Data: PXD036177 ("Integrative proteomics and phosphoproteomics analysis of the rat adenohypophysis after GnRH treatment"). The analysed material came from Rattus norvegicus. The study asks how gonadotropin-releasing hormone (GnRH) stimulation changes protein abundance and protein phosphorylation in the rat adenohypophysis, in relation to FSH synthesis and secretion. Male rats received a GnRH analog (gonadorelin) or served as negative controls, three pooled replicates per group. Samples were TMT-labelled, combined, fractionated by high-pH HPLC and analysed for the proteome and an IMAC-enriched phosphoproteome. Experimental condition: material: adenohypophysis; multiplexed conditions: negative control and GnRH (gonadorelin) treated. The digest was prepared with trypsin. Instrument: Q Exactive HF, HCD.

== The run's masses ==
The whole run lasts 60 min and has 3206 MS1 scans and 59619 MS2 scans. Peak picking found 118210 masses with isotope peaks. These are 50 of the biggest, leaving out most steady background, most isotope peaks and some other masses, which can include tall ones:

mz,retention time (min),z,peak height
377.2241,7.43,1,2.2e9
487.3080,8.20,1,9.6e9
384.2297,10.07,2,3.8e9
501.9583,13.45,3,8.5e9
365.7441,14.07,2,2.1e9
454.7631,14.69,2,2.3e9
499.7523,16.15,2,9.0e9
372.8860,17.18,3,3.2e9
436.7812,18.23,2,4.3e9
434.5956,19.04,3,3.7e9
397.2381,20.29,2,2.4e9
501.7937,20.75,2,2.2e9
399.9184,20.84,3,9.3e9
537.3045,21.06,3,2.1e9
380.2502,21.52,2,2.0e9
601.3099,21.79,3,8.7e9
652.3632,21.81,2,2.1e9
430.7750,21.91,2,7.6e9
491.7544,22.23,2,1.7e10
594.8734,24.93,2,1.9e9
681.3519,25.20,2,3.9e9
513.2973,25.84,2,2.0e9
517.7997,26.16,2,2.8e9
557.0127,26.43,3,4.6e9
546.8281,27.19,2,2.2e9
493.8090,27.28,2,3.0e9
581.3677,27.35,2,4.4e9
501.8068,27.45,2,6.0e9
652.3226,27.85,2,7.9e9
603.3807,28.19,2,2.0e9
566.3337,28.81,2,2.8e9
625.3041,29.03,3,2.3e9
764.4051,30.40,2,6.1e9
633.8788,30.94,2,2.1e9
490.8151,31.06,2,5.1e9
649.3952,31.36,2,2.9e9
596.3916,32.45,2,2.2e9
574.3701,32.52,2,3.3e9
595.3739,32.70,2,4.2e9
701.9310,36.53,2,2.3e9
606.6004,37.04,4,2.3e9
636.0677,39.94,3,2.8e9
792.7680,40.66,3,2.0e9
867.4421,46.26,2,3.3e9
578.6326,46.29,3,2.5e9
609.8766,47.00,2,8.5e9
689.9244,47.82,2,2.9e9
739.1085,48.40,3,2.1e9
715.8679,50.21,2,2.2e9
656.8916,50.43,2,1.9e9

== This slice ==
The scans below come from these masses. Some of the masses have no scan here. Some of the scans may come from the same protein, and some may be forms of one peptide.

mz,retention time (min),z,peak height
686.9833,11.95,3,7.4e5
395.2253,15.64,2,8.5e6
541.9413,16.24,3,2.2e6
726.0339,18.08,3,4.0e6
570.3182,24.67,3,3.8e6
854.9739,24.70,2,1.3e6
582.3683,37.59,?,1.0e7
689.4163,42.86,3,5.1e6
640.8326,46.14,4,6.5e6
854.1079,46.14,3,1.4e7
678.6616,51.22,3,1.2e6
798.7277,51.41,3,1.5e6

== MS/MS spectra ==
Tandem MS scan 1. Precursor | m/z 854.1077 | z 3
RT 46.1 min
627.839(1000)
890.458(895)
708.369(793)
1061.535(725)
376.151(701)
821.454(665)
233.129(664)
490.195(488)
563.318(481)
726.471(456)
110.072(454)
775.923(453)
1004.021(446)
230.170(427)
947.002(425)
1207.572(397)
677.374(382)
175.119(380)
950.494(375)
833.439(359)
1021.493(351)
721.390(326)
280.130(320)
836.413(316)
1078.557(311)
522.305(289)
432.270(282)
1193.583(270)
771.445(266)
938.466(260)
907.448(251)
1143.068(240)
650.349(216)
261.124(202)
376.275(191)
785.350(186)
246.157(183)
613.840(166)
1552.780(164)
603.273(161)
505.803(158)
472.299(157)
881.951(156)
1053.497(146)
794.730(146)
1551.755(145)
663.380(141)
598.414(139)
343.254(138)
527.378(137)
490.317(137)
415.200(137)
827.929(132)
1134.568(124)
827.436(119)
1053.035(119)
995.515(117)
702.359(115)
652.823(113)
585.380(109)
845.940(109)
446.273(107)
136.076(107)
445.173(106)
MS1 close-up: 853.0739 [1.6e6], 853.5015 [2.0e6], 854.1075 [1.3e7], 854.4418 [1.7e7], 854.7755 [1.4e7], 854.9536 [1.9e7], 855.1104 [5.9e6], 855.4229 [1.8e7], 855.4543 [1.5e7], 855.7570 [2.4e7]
Top hit: (+229.16)-ALIAQHFDEVWNADAC(+57.02)NK(+229.16) (98%)
From: ATP-dependent DNA helicase Q1 (Recql, Q6AYJ1)
Interpreted peaks:
627.839(1000) <b9^2>
890.458(895) <n/a>
708.369(793) <n/a>
1061.535(725) <n/a>
376.151(701) <n/a>
821.454(665) <n/a>
233.129(664) <n/a>
490.195(488) <n/a>
563.318(481) <b8^2>
726.471(456) <b5>
110.072(454) <H immonium>
775.923(453) <n/a>
1004.021(446) <n/a>
230.170(427) <tag ion>
947.002(425) <n/a>
1207.572(397) <y8>
677.374(382) <b10^2>
175.119(380) <n/a>
950.494(375) <n/a>
833.439(359) <n/a>
1021.493(351) <y7>
721.390(326) <y4>
280.130(320) <n/a>
836.413(316) <y5>
1078.557(311) <n/a>
522.305(289) <n/a>
432.270(282) <b6^2>
1193.583(270) <n/a>
771.445(266) <n/a>
938.466(260) <n/a>
907.448(251) <y6>
1143.068(240) <n/a>
650.349(216) <y3>
261.124(202) <n/a>
376.275(191) <y1>
785.350(186) <n/a>
246.157(183) <n/a>
613.840(166) <n/a>
1552.780(164) <n/a>
603.273(161) <n/a>
505.803(158) <b7^2>
472.299(157) <n/a>
881.951(156) <n/a>
1053.497(146) <n/a>
794.730(146) <n/a>
1551.755(145) <n/a>
663.380(141) <n/a>
598.414(139) <b4>
343.254(138) <n/a>
527.378(137) <b3>
490.317(137) <y2>
415.200(137) <int(EVW)>
827.929(132) <n/a>
1134.568(124) <n/a>
827.436(119) <b12^2>
1053.035(119) <n/a>
995.515(117) <n/a>
702.359(115) <n/a>
652.823(113) <n/a>
585.380(109) <n/a>
845.940(109) <n/a>
446.273(107) <n/a>
136.076(107) <n/a>
445.173(106) <n/a>

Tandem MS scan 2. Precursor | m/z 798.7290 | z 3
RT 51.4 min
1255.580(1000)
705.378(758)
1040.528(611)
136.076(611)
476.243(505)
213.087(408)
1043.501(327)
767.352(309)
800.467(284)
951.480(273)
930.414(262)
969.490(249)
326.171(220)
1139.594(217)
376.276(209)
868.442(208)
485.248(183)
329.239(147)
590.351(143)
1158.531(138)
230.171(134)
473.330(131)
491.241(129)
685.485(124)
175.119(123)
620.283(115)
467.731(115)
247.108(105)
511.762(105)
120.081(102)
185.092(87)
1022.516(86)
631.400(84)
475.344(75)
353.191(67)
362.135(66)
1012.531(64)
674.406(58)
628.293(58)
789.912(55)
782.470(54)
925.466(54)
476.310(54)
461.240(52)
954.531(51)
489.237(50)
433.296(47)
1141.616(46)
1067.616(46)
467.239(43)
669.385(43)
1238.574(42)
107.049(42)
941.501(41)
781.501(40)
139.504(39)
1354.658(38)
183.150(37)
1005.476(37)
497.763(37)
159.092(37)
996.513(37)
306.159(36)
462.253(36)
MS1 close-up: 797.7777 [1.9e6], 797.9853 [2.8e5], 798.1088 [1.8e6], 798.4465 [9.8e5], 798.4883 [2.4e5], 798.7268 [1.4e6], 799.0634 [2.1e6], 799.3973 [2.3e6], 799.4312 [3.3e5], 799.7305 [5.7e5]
Top hit: (+229.16)-VFNDYTAVPDLYFENAMR (99%)
From: Endothelin-converting enzyme 1 (Ece1, P42893)
Interpreted peaks:
1255.580(1000) <y10>
705.378(758) <b4>
1040.528(611) <b7>
136.076(611) <Y immonium>
476.243(505) <n/a>
213.087(408) <int(PD)>
1043.501(327) <y8>
767.352(309) <y6>
800.467(284) <n/a>
951.480(273) <b6-18>
930.414(262) <y7>
969.490(249) <b6>
326.171(220) <int(PDL)>
1139.594(217) <b8>
376.276(209) <n/a>
868.442(208) <b5>
485.248(183) <n/a>
329.239(147) <b1>
590.351(143) <b3>
1158.531(138) <y9>
230.171(134) <tag ion>
473.330(131) <n/a>
491.241(129) <y4>
685.485(124) <n/a>
175.119(123) <y1>
620.283(115) <y5>
467.731(115) <n/a>
247.108(105) <n/a>
511.762(105) <n/a>
120.081(102) <F immonium>
185.092(87) <int(PD-28)>
1022.516(86) <b7-18>
631.400(84) <n/a>
475.344(75) <n/a>
353.191(67) <n/a>
362.135(66) <n/a>
1012.531(64) <a7>
674.406(58) <n/a>
628.293(58) <y10^2>
789.912(55) <n/a>
782.470(54) <n/a>
925.466(54) <n/a>
476.310(54) <b2>
461.240(52) <n/a>
954.531(51) <n/a>
489.237(50) <int(PDLY)>
433.296(47) <n/a>
1141.616(46) <n/a>
1067.616(46) <n/a>
467.239(43) <n/a>
669.385(43) <n/a>
1238.574(42) <n/a>
107.049(42) <n/a>
941.501(41) <a6>
781.501(40) <n/a>
139.504(39) <n/a>
1354.658(38) <y11>
183.150(37) <n/a>
1005.476(37) <n/a>
497.763(37) <n/a>
159.092(37) <n/a>
996.513(37) <n/a>
306.159(36) <y2>
462.253(36) <n/a>

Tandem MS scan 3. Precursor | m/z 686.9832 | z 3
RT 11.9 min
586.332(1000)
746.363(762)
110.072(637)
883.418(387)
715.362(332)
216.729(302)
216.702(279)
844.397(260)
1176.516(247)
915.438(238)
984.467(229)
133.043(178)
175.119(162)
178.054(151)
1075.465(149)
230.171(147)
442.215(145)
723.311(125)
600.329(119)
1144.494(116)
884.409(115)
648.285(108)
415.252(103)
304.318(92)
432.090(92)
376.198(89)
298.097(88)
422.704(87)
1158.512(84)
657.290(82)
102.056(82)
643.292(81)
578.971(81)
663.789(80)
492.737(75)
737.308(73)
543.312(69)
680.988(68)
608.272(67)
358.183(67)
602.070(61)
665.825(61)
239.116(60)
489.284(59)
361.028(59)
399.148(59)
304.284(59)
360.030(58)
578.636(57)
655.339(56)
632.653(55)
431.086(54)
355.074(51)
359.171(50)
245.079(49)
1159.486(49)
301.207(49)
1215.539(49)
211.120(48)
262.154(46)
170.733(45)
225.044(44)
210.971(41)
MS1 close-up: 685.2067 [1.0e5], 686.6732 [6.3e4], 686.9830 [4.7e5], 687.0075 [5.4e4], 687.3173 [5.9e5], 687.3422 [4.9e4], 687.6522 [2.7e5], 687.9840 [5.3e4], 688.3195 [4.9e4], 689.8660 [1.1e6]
Top hit: (+229.16)-ANQGDEAC(+57.02)THC(+57.02)PINSR (99%)
From: receptor protein-tyrosine kinase (Ephb2, F1MAJ0)
Interpreted peaks:
586.332(1000) <y5>
746.363(762) <y6>
110.072(637) <H immonium>
883.418(387) <y7>
715.362(332) <b5>
216.729(302) <n/a>
216.702(279) <n/a>
844.397(260) <b6>
1176.516(247) <b9>
915.438(238) <b7>
984.467(229) <y8>
133.043(178) <C(cam) immonium>
175.119(162) <y1>
178.054(151) <n/a>
1075.465(149) <b8>
230.171(147) <tag ion>
442.215(145) <y7^2>
723.311(125) <n/a>
600.329(119) <b4>
1144.494(116) <y9>
884.409(115) <n/a>
648.285(108) <b10-18^2>
415.252(103) <b2>
304.318(92) <n/a>
432.090(92) <n/a>
376.198(89) <y3>
298.097(88) <int(HC(+57.02))>
422.704(87) <n/a>
1158.512(84) <b9-18>
657.290(82) <b10^2>
102.056(82) <E immonium>
643.292(81) <n/a>
578.971(81) <n/a>
663.789(80) <y11-18^2>
492.737(75) <y8^2>
737.308(73) <b11^2>
543.312(69) <b3>
680.988(68) <precursor-18^3>
608.272(67) <y10^2>
358.183(67) <y3-18>
602.070(61) <n/a>
665.825(61) <n/a>
239.116(60) <int(TH)>
489.284(59) <y4>
361.028(59) <n/a>
399.148(59) <int(C(+57.02)TH)>
304.284(59) <n/a>
360.030(58) <n/a>
578.636(57) <n/a>
655.339(56) <n/a>
632.653(55) <n/a>
431.086(54) <n/a>
355.074(51) <n/a>
359.171(50) <y3-17>
245.079(49) <int(DE)>
1159.486(49) <b9-17>
301.207(49) <b1>
1215.539(49) <y10>
211.120(48) <int(TH-28)>
262.154(46) <y2>
170.733(45) <n/a>
225.044(44) <n/a>
210.971(41) <n/a>

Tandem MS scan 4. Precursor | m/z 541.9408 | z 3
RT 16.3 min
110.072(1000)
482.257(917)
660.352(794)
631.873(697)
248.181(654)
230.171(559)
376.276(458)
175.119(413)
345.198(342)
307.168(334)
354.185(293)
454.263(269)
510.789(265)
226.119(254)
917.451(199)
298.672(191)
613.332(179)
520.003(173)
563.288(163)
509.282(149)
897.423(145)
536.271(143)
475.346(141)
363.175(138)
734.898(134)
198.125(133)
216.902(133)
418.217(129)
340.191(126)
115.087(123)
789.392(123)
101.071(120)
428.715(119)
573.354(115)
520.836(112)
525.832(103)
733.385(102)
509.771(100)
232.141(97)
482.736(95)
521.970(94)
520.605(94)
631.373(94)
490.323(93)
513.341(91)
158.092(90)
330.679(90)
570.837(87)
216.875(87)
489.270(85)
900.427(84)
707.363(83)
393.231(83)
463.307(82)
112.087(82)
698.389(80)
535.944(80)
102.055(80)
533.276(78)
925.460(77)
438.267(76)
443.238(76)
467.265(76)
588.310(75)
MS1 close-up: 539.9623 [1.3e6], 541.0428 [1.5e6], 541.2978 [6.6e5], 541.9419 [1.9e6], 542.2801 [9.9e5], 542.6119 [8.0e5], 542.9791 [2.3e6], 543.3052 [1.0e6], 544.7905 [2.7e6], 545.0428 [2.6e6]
Top hit: (+229.16)-C(+57.02)VHTEMM(+15.99)NK(+229.16) (55%) / (+229.16)-C(+57.02)VHTEM(+15.99)MNK(+229.16) (40%)
The site of the modification is ambiguous.
From: ATP-dependent DNA helicase Q1 (Recql, Q6AYJ1)
Interpreted peaks (best match):
110.072(1000) <H immonium>
482.257(917) <n/a>
660.352(794) <n/a>
631.873(697) <n/a>
248.181(654) <n/a>
230.171(559) <tag ion>
376.276(458) <y1>
175.119(413) <n/a>
345.198(342) <n/a>
307.168(334) <n/a>
354.185(293) <n/a>
454.263(269) <n/a>
510.789(265) <n/a>
226.119(254) <n/a>
917.451(199) <n/a>
298.672(191) <n/a>
613.332(179) <n/a>
520.003(173) <n/a>
563.288(163) <n/a>
509.282(149) <n/a>
897.423(145) <y5>
536.271(143) <precursor-17^3>
475.346(141) <n/a>
363.175(138) <n/a>
734.898(134) <n/a>
198.125(133) <n/a>
216.902(133) <n/a>
418.217(129) <n/a>
340.191(126) <n/a>
115.087(123) <n/a>
789.392(123) <n/a>
101.071(120) <n/a>
428.715(119) <b5^2>
573.354(115) <y3-64>
520.836(112) <n/a>
525.832(103) <n/a>
733.385(102) <n/a>
509.771(100) <n/a>
232.141(97) <n/a>
482.736(95) <n/a>
521.970(94) <n/a>
520.605(94) <precursor-64^3>
631.373(94) <n/a>
490.323(93) <y2>
513.341(91) <n/a>
158.092(90) <n/a>
330.679(90) <n/a>
570.837(87) <n/a>
216.875(87) <n/a>
489.270(85) <b2>
900.427(84) <n/a>
707.363(83) <n/a>
393.231(83) <n/a>
463.307(82) <n/a>
112.087(82) <n/a>
698.389(80) <n/a>
535.944(80) <precursor-18^3>
102.055(80) <E immonium>
533.276(78) <n/a>
925.460(77) <n/a>
438.267(76) <n/a>
443.238(76) <n/a>
467.265(76) <n/a>
588.310(75) <n/a>

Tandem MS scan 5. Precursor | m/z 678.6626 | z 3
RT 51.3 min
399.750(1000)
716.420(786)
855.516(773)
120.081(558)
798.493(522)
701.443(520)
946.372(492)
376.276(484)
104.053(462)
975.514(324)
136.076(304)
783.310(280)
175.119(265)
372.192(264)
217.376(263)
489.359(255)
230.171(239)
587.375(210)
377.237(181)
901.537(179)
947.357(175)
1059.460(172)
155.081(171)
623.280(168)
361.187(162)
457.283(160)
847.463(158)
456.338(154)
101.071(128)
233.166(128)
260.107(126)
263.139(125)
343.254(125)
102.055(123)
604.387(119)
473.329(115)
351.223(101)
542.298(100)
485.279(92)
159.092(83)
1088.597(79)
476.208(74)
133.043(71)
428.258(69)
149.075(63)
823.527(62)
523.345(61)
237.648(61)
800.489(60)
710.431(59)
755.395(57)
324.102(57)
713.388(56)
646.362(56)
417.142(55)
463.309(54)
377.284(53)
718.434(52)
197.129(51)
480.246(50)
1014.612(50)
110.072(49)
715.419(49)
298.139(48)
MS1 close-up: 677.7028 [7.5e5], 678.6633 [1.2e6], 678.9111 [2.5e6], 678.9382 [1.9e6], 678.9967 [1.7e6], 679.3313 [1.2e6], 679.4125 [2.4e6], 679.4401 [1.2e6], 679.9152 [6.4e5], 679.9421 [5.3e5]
Top hit: (+229.16)-FPLEMQIYC(+57.02)FDADR (99%)
From: Receptor-type tyrosine-protein phosphatase zeta (Ptprz1, Q62656)
Interpreted peaks:
399.750(1000) <n/a>
716.420(786) <b4>
855.516(773) <n/a>
120.081(558) <F immonium>
798.493(522) <n/a>
701.443(520) <n/a>
946.372(492) <y7>
376.276(484) <n/a>
104.053(462) <M immonium>
975.514(324) <b6>
136.076(304) <Y immonium>
783.310(280) <y6>
175.119(265) <y1>
372.192(264) <n/a>
217.376(263) <n/a>
489.359(255) <n/a>
230.171(239) <tag ion>
587.375(210) <b3>
377.237(181) <b1>
901.537(179) <n/a>
947.357(175) <n/a>
1059.460(172) <y8>
155.081(171) <n/a>
623.280(168) <y5>
361.187(162) <y3>
457.283(160) <n/a>
847.463(158) <b5>
456.338(154) <n/a>
101.071(128) <Q immonium>
233.166(128) <n/a>
260.107(126) <n/a>
263.139(125) <n/a>
343.254(125) <n/a>
102.055(123) <E immonium>
604.387(119) <n/a>
473.329(115) <n/a>
351.223(101) <n/a>
542.298(100) <n/a>
485.279(92) <n/a>
159.092(83) <n/a>
1088.597(79) <b7>
476.208(74) <y4>
133.043(71) <C(cam) immonium>
428.258(69) <n/a>
149.075(63) <n/a>
823.527(62) <n/a>
523.345(61) <n/a>
237.648(61) <n/a>
800.489(60) <n/a>
710.431(59) <n/a>
755.395(57) <n/a>
324.102(57) <n/a>
713.388(56) <n/a>
646.362(56) <n/a>
417.142(55) <n/a>
463.309(54) <n/a>
377.284(53) <n/a>
718.434(52) <n/a>
197.129(51) <n/a>
480.246(50) <n/a>
1014.612(50) <n/a>
110.072(49) <n/a>
715.419(49) <n/a>
298.139(48) <n/a>

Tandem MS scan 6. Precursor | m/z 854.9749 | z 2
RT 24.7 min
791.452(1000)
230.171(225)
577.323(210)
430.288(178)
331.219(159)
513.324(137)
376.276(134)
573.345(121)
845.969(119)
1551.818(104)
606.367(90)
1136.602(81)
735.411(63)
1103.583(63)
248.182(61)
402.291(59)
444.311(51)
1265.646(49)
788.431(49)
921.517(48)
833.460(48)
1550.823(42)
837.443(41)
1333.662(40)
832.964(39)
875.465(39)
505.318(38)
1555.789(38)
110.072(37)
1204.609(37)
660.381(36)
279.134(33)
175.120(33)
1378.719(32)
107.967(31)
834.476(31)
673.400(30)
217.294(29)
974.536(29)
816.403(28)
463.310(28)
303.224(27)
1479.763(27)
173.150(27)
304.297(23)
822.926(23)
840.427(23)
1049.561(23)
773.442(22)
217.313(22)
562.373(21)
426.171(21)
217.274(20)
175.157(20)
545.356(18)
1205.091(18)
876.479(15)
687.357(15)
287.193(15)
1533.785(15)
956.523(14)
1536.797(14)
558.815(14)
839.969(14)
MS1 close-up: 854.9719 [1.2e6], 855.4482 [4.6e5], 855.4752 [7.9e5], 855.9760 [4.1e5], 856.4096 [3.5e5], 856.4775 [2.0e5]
Top hit: (+229.16)-TLESQSVETEK(+229.16) (99%)
From: Notchless protein homolog 1 (Nle1, B2GV82)
Interpreted peaks:
791.452(1000) <n/a>
230.171(225) <tag ion>
577.323(210) <n/a>
430.288(178) <n/a>
331.219(159) <b1>
513.324(137) <n/a>
376.276(134) <y1>
573.345(121) <b3>
845.969(119) <precursor-18^2>
1551.818(104) <n/a>
606.367(90) <y3>
1136.602(81) <y8>
735.411(63) <y4>
1103.583(63) <b8>
248.182(61) <n/a>
402.291(59) <n/a>
444.311(51) <n/a>
1265.646(49) <y9>
788.431(49) <b5>
921.517(48) <y6>
833.460(48) <n/a>
1550.823(42) <n/a>
837.443(41) <n/a>
1333.662(40) <b10>
832.964(39) <n/a>
875.465(39) <b6>
505.318(38) <y2>
1555.789(38) <n/a>
110.072(37) <n/a>
1204.609(37) <b9>
660.381(36) <b4>
279.134(33) <n/a>
175.120(33) <n/a>
1378.719(32) <y10>
107.967(31) <n/a>
834.476(31) <y5>
673.400(30) <n/a>
217.294(29) <n/a>
974.536(29) <b7>
816.403(28) <n/a>
463.310(28) <n/a>
303.224(27) <a1>
1479.763(27) <n/a>
173.150(27) <n/a>
304.297(23) <n/a>
822.926(23) <n/a>
840.427(23) <n/a>
1049.561(23) <y7>
773.442(22) <n/a>
217.313(22) <n/a>
562.373(21) <n/a>
426.171(21) <n/a>
217.274(20) <n/a>
175.157(20) <n/a>
545.356(18) <a3>
1205.091(18) <n/a>
876.479(15) <n/a>
687.357(15) <n/a>
287.193(15) <n/a>
1533.785(15) <n/a>
956.523(14) <b7-18>
1536.797(14) <n/a>
558.815(14) <n/a>
839.969(14) <n/a>

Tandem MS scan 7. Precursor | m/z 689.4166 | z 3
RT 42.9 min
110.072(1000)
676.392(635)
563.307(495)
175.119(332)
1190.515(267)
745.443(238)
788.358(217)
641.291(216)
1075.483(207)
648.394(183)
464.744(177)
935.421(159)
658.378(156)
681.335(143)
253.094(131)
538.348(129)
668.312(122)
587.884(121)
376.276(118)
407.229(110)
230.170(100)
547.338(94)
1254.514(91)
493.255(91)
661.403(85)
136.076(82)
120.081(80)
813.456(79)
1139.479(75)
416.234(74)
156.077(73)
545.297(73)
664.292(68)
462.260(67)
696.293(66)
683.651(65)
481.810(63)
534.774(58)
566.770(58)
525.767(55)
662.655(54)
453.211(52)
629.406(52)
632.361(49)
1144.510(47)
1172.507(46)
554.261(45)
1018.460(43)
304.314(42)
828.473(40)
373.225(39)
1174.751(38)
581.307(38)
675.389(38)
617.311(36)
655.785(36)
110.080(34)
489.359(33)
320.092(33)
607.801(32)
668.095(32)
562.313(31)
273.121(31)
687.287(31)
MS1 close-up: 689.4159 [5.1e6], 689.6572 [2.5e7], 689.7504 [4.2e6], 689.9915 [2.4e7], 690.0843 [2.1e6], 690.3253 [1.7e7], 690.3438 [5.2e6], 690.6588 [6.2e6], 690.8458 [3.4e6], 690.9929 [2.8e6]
Top hit: (+229.16)-K(+229.16)DIFLVM(+15.99)PTGGGK(+229.16) (99%)
From: ATP-dependent DNA helicase Q1 (Recql, Q6AYJ1)
Interpreted peaks:
110.072(1000) <n/a>
676.392(635) <n/a>
563.307(495) <n/a>
175.119(332) <n/a>
1190.515(267) <n/a>
745.443(238) <y6>
788.358(217) <n/a>
641.291(216) <n/a>
1075.483(207) <n/a>
648.394(183) <y5>
464.744(177) <n/a>
935.421(159) <n/a>
658.378(156) <n/a>
681.335(143) <n/a>
253.094(131) <n/a>
538.348(129) <b5^2>
668.312(122) <n/a>
587.884(121) <b6^2>
376.276(118) <y1>
407.229(110) <n/a>
230.170(100) <tag ion>
547.338(94) <y4>
1254.514(91) <n/a>
493.255(91) <n/a>
661.403(85) <b7^2>
136.076(82) <n/a>
120.081(80) <F immonium>
813.456(79) <n/a>
1139.479(75) <n/a>
416.234(74) <n/a>
156.077(73) <n/a>
545.297(73) <n/a>
664.292(68) <n/a>
462.260(67) <n/a>
696.293(66) <n/a>
683.651(65) <n/a>
481.810(63) <b4^2>
534.774(58) <n/a>
566.770(58) <n/a>
525.767(55) <n/a>
662.655(54) <n/a>
453.211(52) <n/a>
629.406(52) <n/a>
632.361(49) <n/a>
1144.510(47) <n/a>
1172.507(46) <n/a>
554.261(45) <n/a>
1018.460(43) <n/a>
304.314(42) <n/a>
828.473(40) <y7-64>
373.225(39) <y6^2>
1174.751(38) <b6>
581.307(38) <n/a>
675.389(38) <n/a>
617.311(36) <n/a>
655.785(36) <n/a>
110.080(34) <n/a>
489.359(33) <n/a>
320.092(33) <n/a>
607.801(32) <n/a>
668.095(32) <n/a>
562.313(31) <n/a>
273.121(31) <n/a>
687.287(31) <n/a>

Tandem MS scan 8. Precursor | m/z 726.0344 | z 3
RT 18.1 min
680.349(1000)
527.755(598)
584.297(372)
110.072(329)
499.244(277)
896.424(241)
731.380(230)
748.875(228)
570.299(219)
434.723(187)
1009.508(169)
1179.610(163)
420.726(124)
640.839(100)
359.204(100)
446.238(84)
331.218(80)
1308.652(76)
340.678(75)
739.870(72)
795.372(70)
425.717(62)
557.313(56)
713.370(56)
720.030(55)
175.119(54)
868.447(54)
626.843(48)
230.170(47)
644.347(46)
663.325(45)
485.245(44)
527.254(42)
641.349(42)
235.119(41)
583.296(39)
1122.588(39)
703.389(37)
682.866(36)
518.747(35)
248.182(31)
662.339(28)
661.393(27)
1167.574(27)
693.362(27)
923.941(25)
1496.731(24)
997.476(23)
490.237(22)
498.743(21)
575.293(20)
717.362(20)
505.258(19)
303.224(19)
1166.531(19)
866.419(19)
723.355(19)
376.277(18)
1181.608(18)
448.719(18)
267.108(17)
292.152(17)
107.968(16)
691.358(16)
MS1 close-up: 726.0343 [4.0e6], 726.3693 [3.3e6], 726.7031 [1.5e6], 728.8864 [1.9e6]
Top hit: (+229.16)-TPESSHEGLITDPHSPSR (99%)
From: Endothelin-converting enzyme 1 (Ece1, P42893)
Interpreted peaks:
680.349(1000) <y6>
527.755(598) <b8^2>
584.297(372) <b9^2>
110.072(329) <H immonium>
499.244(277) <b7^2>
896.424(241) <y8>
731.380(230) <b5>
748.875(228) <b12^2>
570.299(219) <n/a>
434.723(187) <b6^2>
1009.508(169) <y9>
1179.610(163) <y11>
420.726(124) <n/a>
640.839(100) <b10^2>
359.204(100) <y3>
446.238(84) <y4>
331.218(80) <b1>
1308.652(76) <y12>
340.678(75) <y6^2>
739.870(72) <b12-18^2>
795.372(70) <y7>
425.717(62) <b6-18^2>
557.313(56) <b3>
713.370(56) <b5-18>
720.030(55) <precursor-18^3>
175.119(54) <y1>
868.447(54) <b6>
626.843(48) <n/a>
230.170(47) <tag ion>
644.347(46) <b4>
663.325(45) <y6-17>
485.245(44) <n/a>
527.254(42) <n/a>
641.349(42) <n/a>
235.119(41) <int(PH)>
583.296(39) <y5>
1122.588(39) <y10>
703.389(37) <n/a>
682.866(36) <n/a>
518.747(35) <b8-18^2>
248.182(31) <n/a>
662.339(28) <y6-18>
661.393(27) <n/a>
1167.574(27) <b9>
693.362(27) <n/a>
923.941(25) <n/a>
1496.731(24) <b12>
997.476(23) <b7>
490.237(22) <b7-18^2>
498.743(21) <n/a>
575.293(20) <b9-18^2>
717.362(20) <n/a>
505.258(19) <y9^2>
303.224(19) <a1>
1166.531(19) <n/a>
866.419(19) <n/a>
723.355(19) <y13^2>
376.277(18) <n/a>
1181.608(18) <n/a>
448.719(18) <y8^2>
267.108(17) <int(HE)>
292.152(17) <y5^2>
107.968(16) <n/a>
691.358(16) <b11^2>

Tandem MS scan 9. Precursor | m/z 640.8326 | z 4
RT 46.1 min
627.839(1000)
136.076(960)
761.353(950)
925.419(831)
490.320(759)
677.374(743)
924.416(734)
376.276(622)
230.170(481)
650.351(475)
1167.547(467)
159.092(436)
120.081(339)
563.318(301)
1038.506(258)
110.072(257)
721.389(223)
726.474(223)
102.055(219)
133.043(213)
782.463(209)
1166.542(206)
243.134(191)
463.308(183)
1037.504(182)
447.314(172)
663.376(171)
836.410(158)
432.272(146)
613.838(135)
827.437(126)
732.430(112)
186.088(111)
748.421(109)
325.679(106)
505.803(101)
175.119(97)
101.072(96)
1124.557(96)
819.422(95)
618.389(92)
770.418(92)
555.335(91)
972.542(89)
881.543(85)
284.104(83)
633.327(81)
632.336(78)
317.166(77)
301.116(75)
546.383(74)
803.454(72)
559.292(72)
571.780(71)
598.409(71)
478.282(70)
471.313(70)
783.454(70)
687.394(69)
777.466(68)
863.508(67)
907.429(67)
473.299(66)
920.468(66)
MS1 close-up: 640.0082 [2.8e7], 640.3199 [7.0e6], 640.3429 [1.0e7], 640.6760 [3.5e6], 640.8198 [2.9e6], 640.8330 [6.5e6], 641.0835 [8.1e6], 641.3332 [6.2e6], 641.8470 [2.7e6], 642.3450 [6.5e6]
The same neutral mass as scan 1, in a different charge state and at about the same time. Shared peaks include that scan's b9^2, b10^2, b12^2, y1, y2, y3, y4 and y5.
Top hit: (+229.16)-ALIAQHFDEVWNADAC(+57.02)NK(+229.16) (99%)
From: ATP-dependent DNA helicase Q1 (Recql, Q6AYJ1)
Interpreted peaks:
627.839(1000) <b9^2>
136.076(960) <n/a>
761.353(950) <n/a>
925.419(831) <n/a>
490.320(759) <y2>
677.374(743) <b10^2>
924.416(734) <n/a>
376.276(622) <y1>
230.170(481) <tag ion>
650.351(475) <y3>
1167.547(467) <n/a>
159.092(436) <W immonium>
120.081(339) <F immonium>
563.318(301) <b8^2>
1038.506(258) <n/a>
110.072(257) <H immonium>
721.389(223) <y4>
726.474(223) <b5>
102.055(219) <E immonium>
133.043(213) <C(cam) immonium>
782.463(209) <n/a>
1166.542(206) <n/a>
243.134(191) <n/a>
463.308(183) <n/a>
1037.504(182) <n/a>
447.314(172) <n/a>
663.376(171) <n/a>
836.410(158) <y5>
432.272(146) <b6^2>
613.838(135) <n/a>
827.437(126) <b12^2>
732.430(112) <n/a>
186.088(111) <int(NA)>
748.421(109) <n/a>
325.679(106) <y3^2>
505.803(101) <b7^2>
175.119(97) <n/a>
101.072(96) <Q immonium>
1124.557(96) <n/a>
819.422(95) <n/a>
618.389(92) <n/a>
770.418(92) <b11^2>
555.335(91) <n/a>
972.542(89) <n/a>
881.543(85) <n/a>
284.104(83) <n/a>
633.327(81) <y3-17>
632.336(78) <n/a>
317.166(77) <y3-17^2>
301.116(75) <int(NAD)>
546.383(74) <n/a>
803.454(72) <n/a>
559.292(72) <n/a>
571.780(71) <n/a>
598.409(71) <b4>
478.282(70) <n/a>
471.313(70) <n/a>
783.454(70) <n/a>
687.394(69) <n/a>
777.466(68) <n/a>
863.508(67) <n/a>
907.429(67) <n/a>
473.299(66) <y2-17>
920.468(66) <b14^2>

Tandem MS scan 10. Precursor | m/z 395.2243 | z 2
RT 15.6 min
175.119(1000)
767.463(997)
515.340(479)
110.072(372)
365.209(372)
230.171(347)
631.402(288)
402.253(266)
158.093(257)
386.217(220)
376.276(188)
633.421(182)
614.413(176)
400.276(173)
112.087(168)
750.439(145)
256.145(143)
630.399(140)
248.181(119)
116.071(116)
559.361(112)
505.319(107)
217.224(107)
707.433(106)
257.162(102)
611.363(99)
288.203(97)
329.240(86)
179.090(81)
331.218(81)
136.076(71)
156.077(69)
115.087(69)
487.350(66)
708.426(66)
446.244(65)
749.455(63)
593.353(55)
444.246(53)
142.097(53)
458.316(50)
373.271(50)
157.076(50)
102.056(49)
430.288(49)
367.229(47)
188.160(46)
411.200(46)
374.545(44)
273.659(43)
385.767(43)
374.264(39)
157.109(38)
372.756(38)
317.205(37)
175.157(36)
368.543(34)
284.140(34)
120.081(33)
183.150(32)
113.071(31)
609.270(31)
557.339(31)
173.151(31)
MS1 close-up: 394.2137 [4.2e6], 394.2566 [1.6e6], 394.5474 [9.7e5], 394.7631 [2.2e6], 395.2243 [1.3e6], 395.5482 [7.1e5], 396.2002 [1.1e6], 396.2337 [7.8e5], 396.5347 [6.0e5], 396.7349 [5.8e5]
Top hit: unassigned

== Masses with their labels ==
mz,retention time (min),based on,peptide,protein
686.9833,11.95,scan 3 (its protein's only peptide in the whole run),(+229.16)-ANQGDEAC(+57.02)THC(+57.02)PINSR,Ephb2 (rests on one peptide)
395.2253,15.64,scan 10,unknown,-
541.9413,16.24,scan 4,(+229.16)-C(+57.02)VHTEMM(+15.99)NK(+229.16) (site uncertain),Recql
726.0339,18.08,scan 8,(+229.16)-TPESSHEGLITDPHSPSR,Ece1
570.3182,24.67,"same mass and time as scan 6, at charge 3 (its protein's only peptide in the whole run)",(+229.16)-TLESQSVETEK(+229.16),Nle1 (rests on one peptide)
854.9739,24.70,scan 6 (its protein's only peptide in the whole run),(+229.16)-TLESQSVETEK(+229.16),Nle1 (rests on one peptide)
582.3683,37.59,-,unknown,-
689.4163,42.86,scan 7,(+229.16)-K(+229.16)DIFLVM(+15.99)PTGGGK(+229.16),Recql
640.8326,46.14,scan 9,(+229.16)-ALIAQHFDEVWNADAC(+57.02)NK(+229.16),Recql
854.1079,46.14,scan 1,(+229.16)-ALIAQHFDEVWNADAC(+57.02)NK(+229.16),Recql
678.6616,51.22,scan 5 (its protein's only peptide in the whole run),(+229.16)-FPLEMQIYC(+57.02)FDADR,Ptprz1 (rests on one peptide)
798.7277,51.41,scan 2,(+229.16)-VFNDYTAVPDLYFENAMR,Ece1

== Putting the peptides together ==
- Scans 1, 4, 7 and 9: 3 peptides of ATP-dependent DNA helicase Q1 (Recql, Q6AYJ1). These scans cover residues 107-119, 172-180 and 456-473 of its 621 residues.
- Scans 2 and 8: 2 peptides of Endothelin-converting enzyme 1 (Ece1, P42893). These scans cover residues 511-528 and 711-728 of its 762 residues.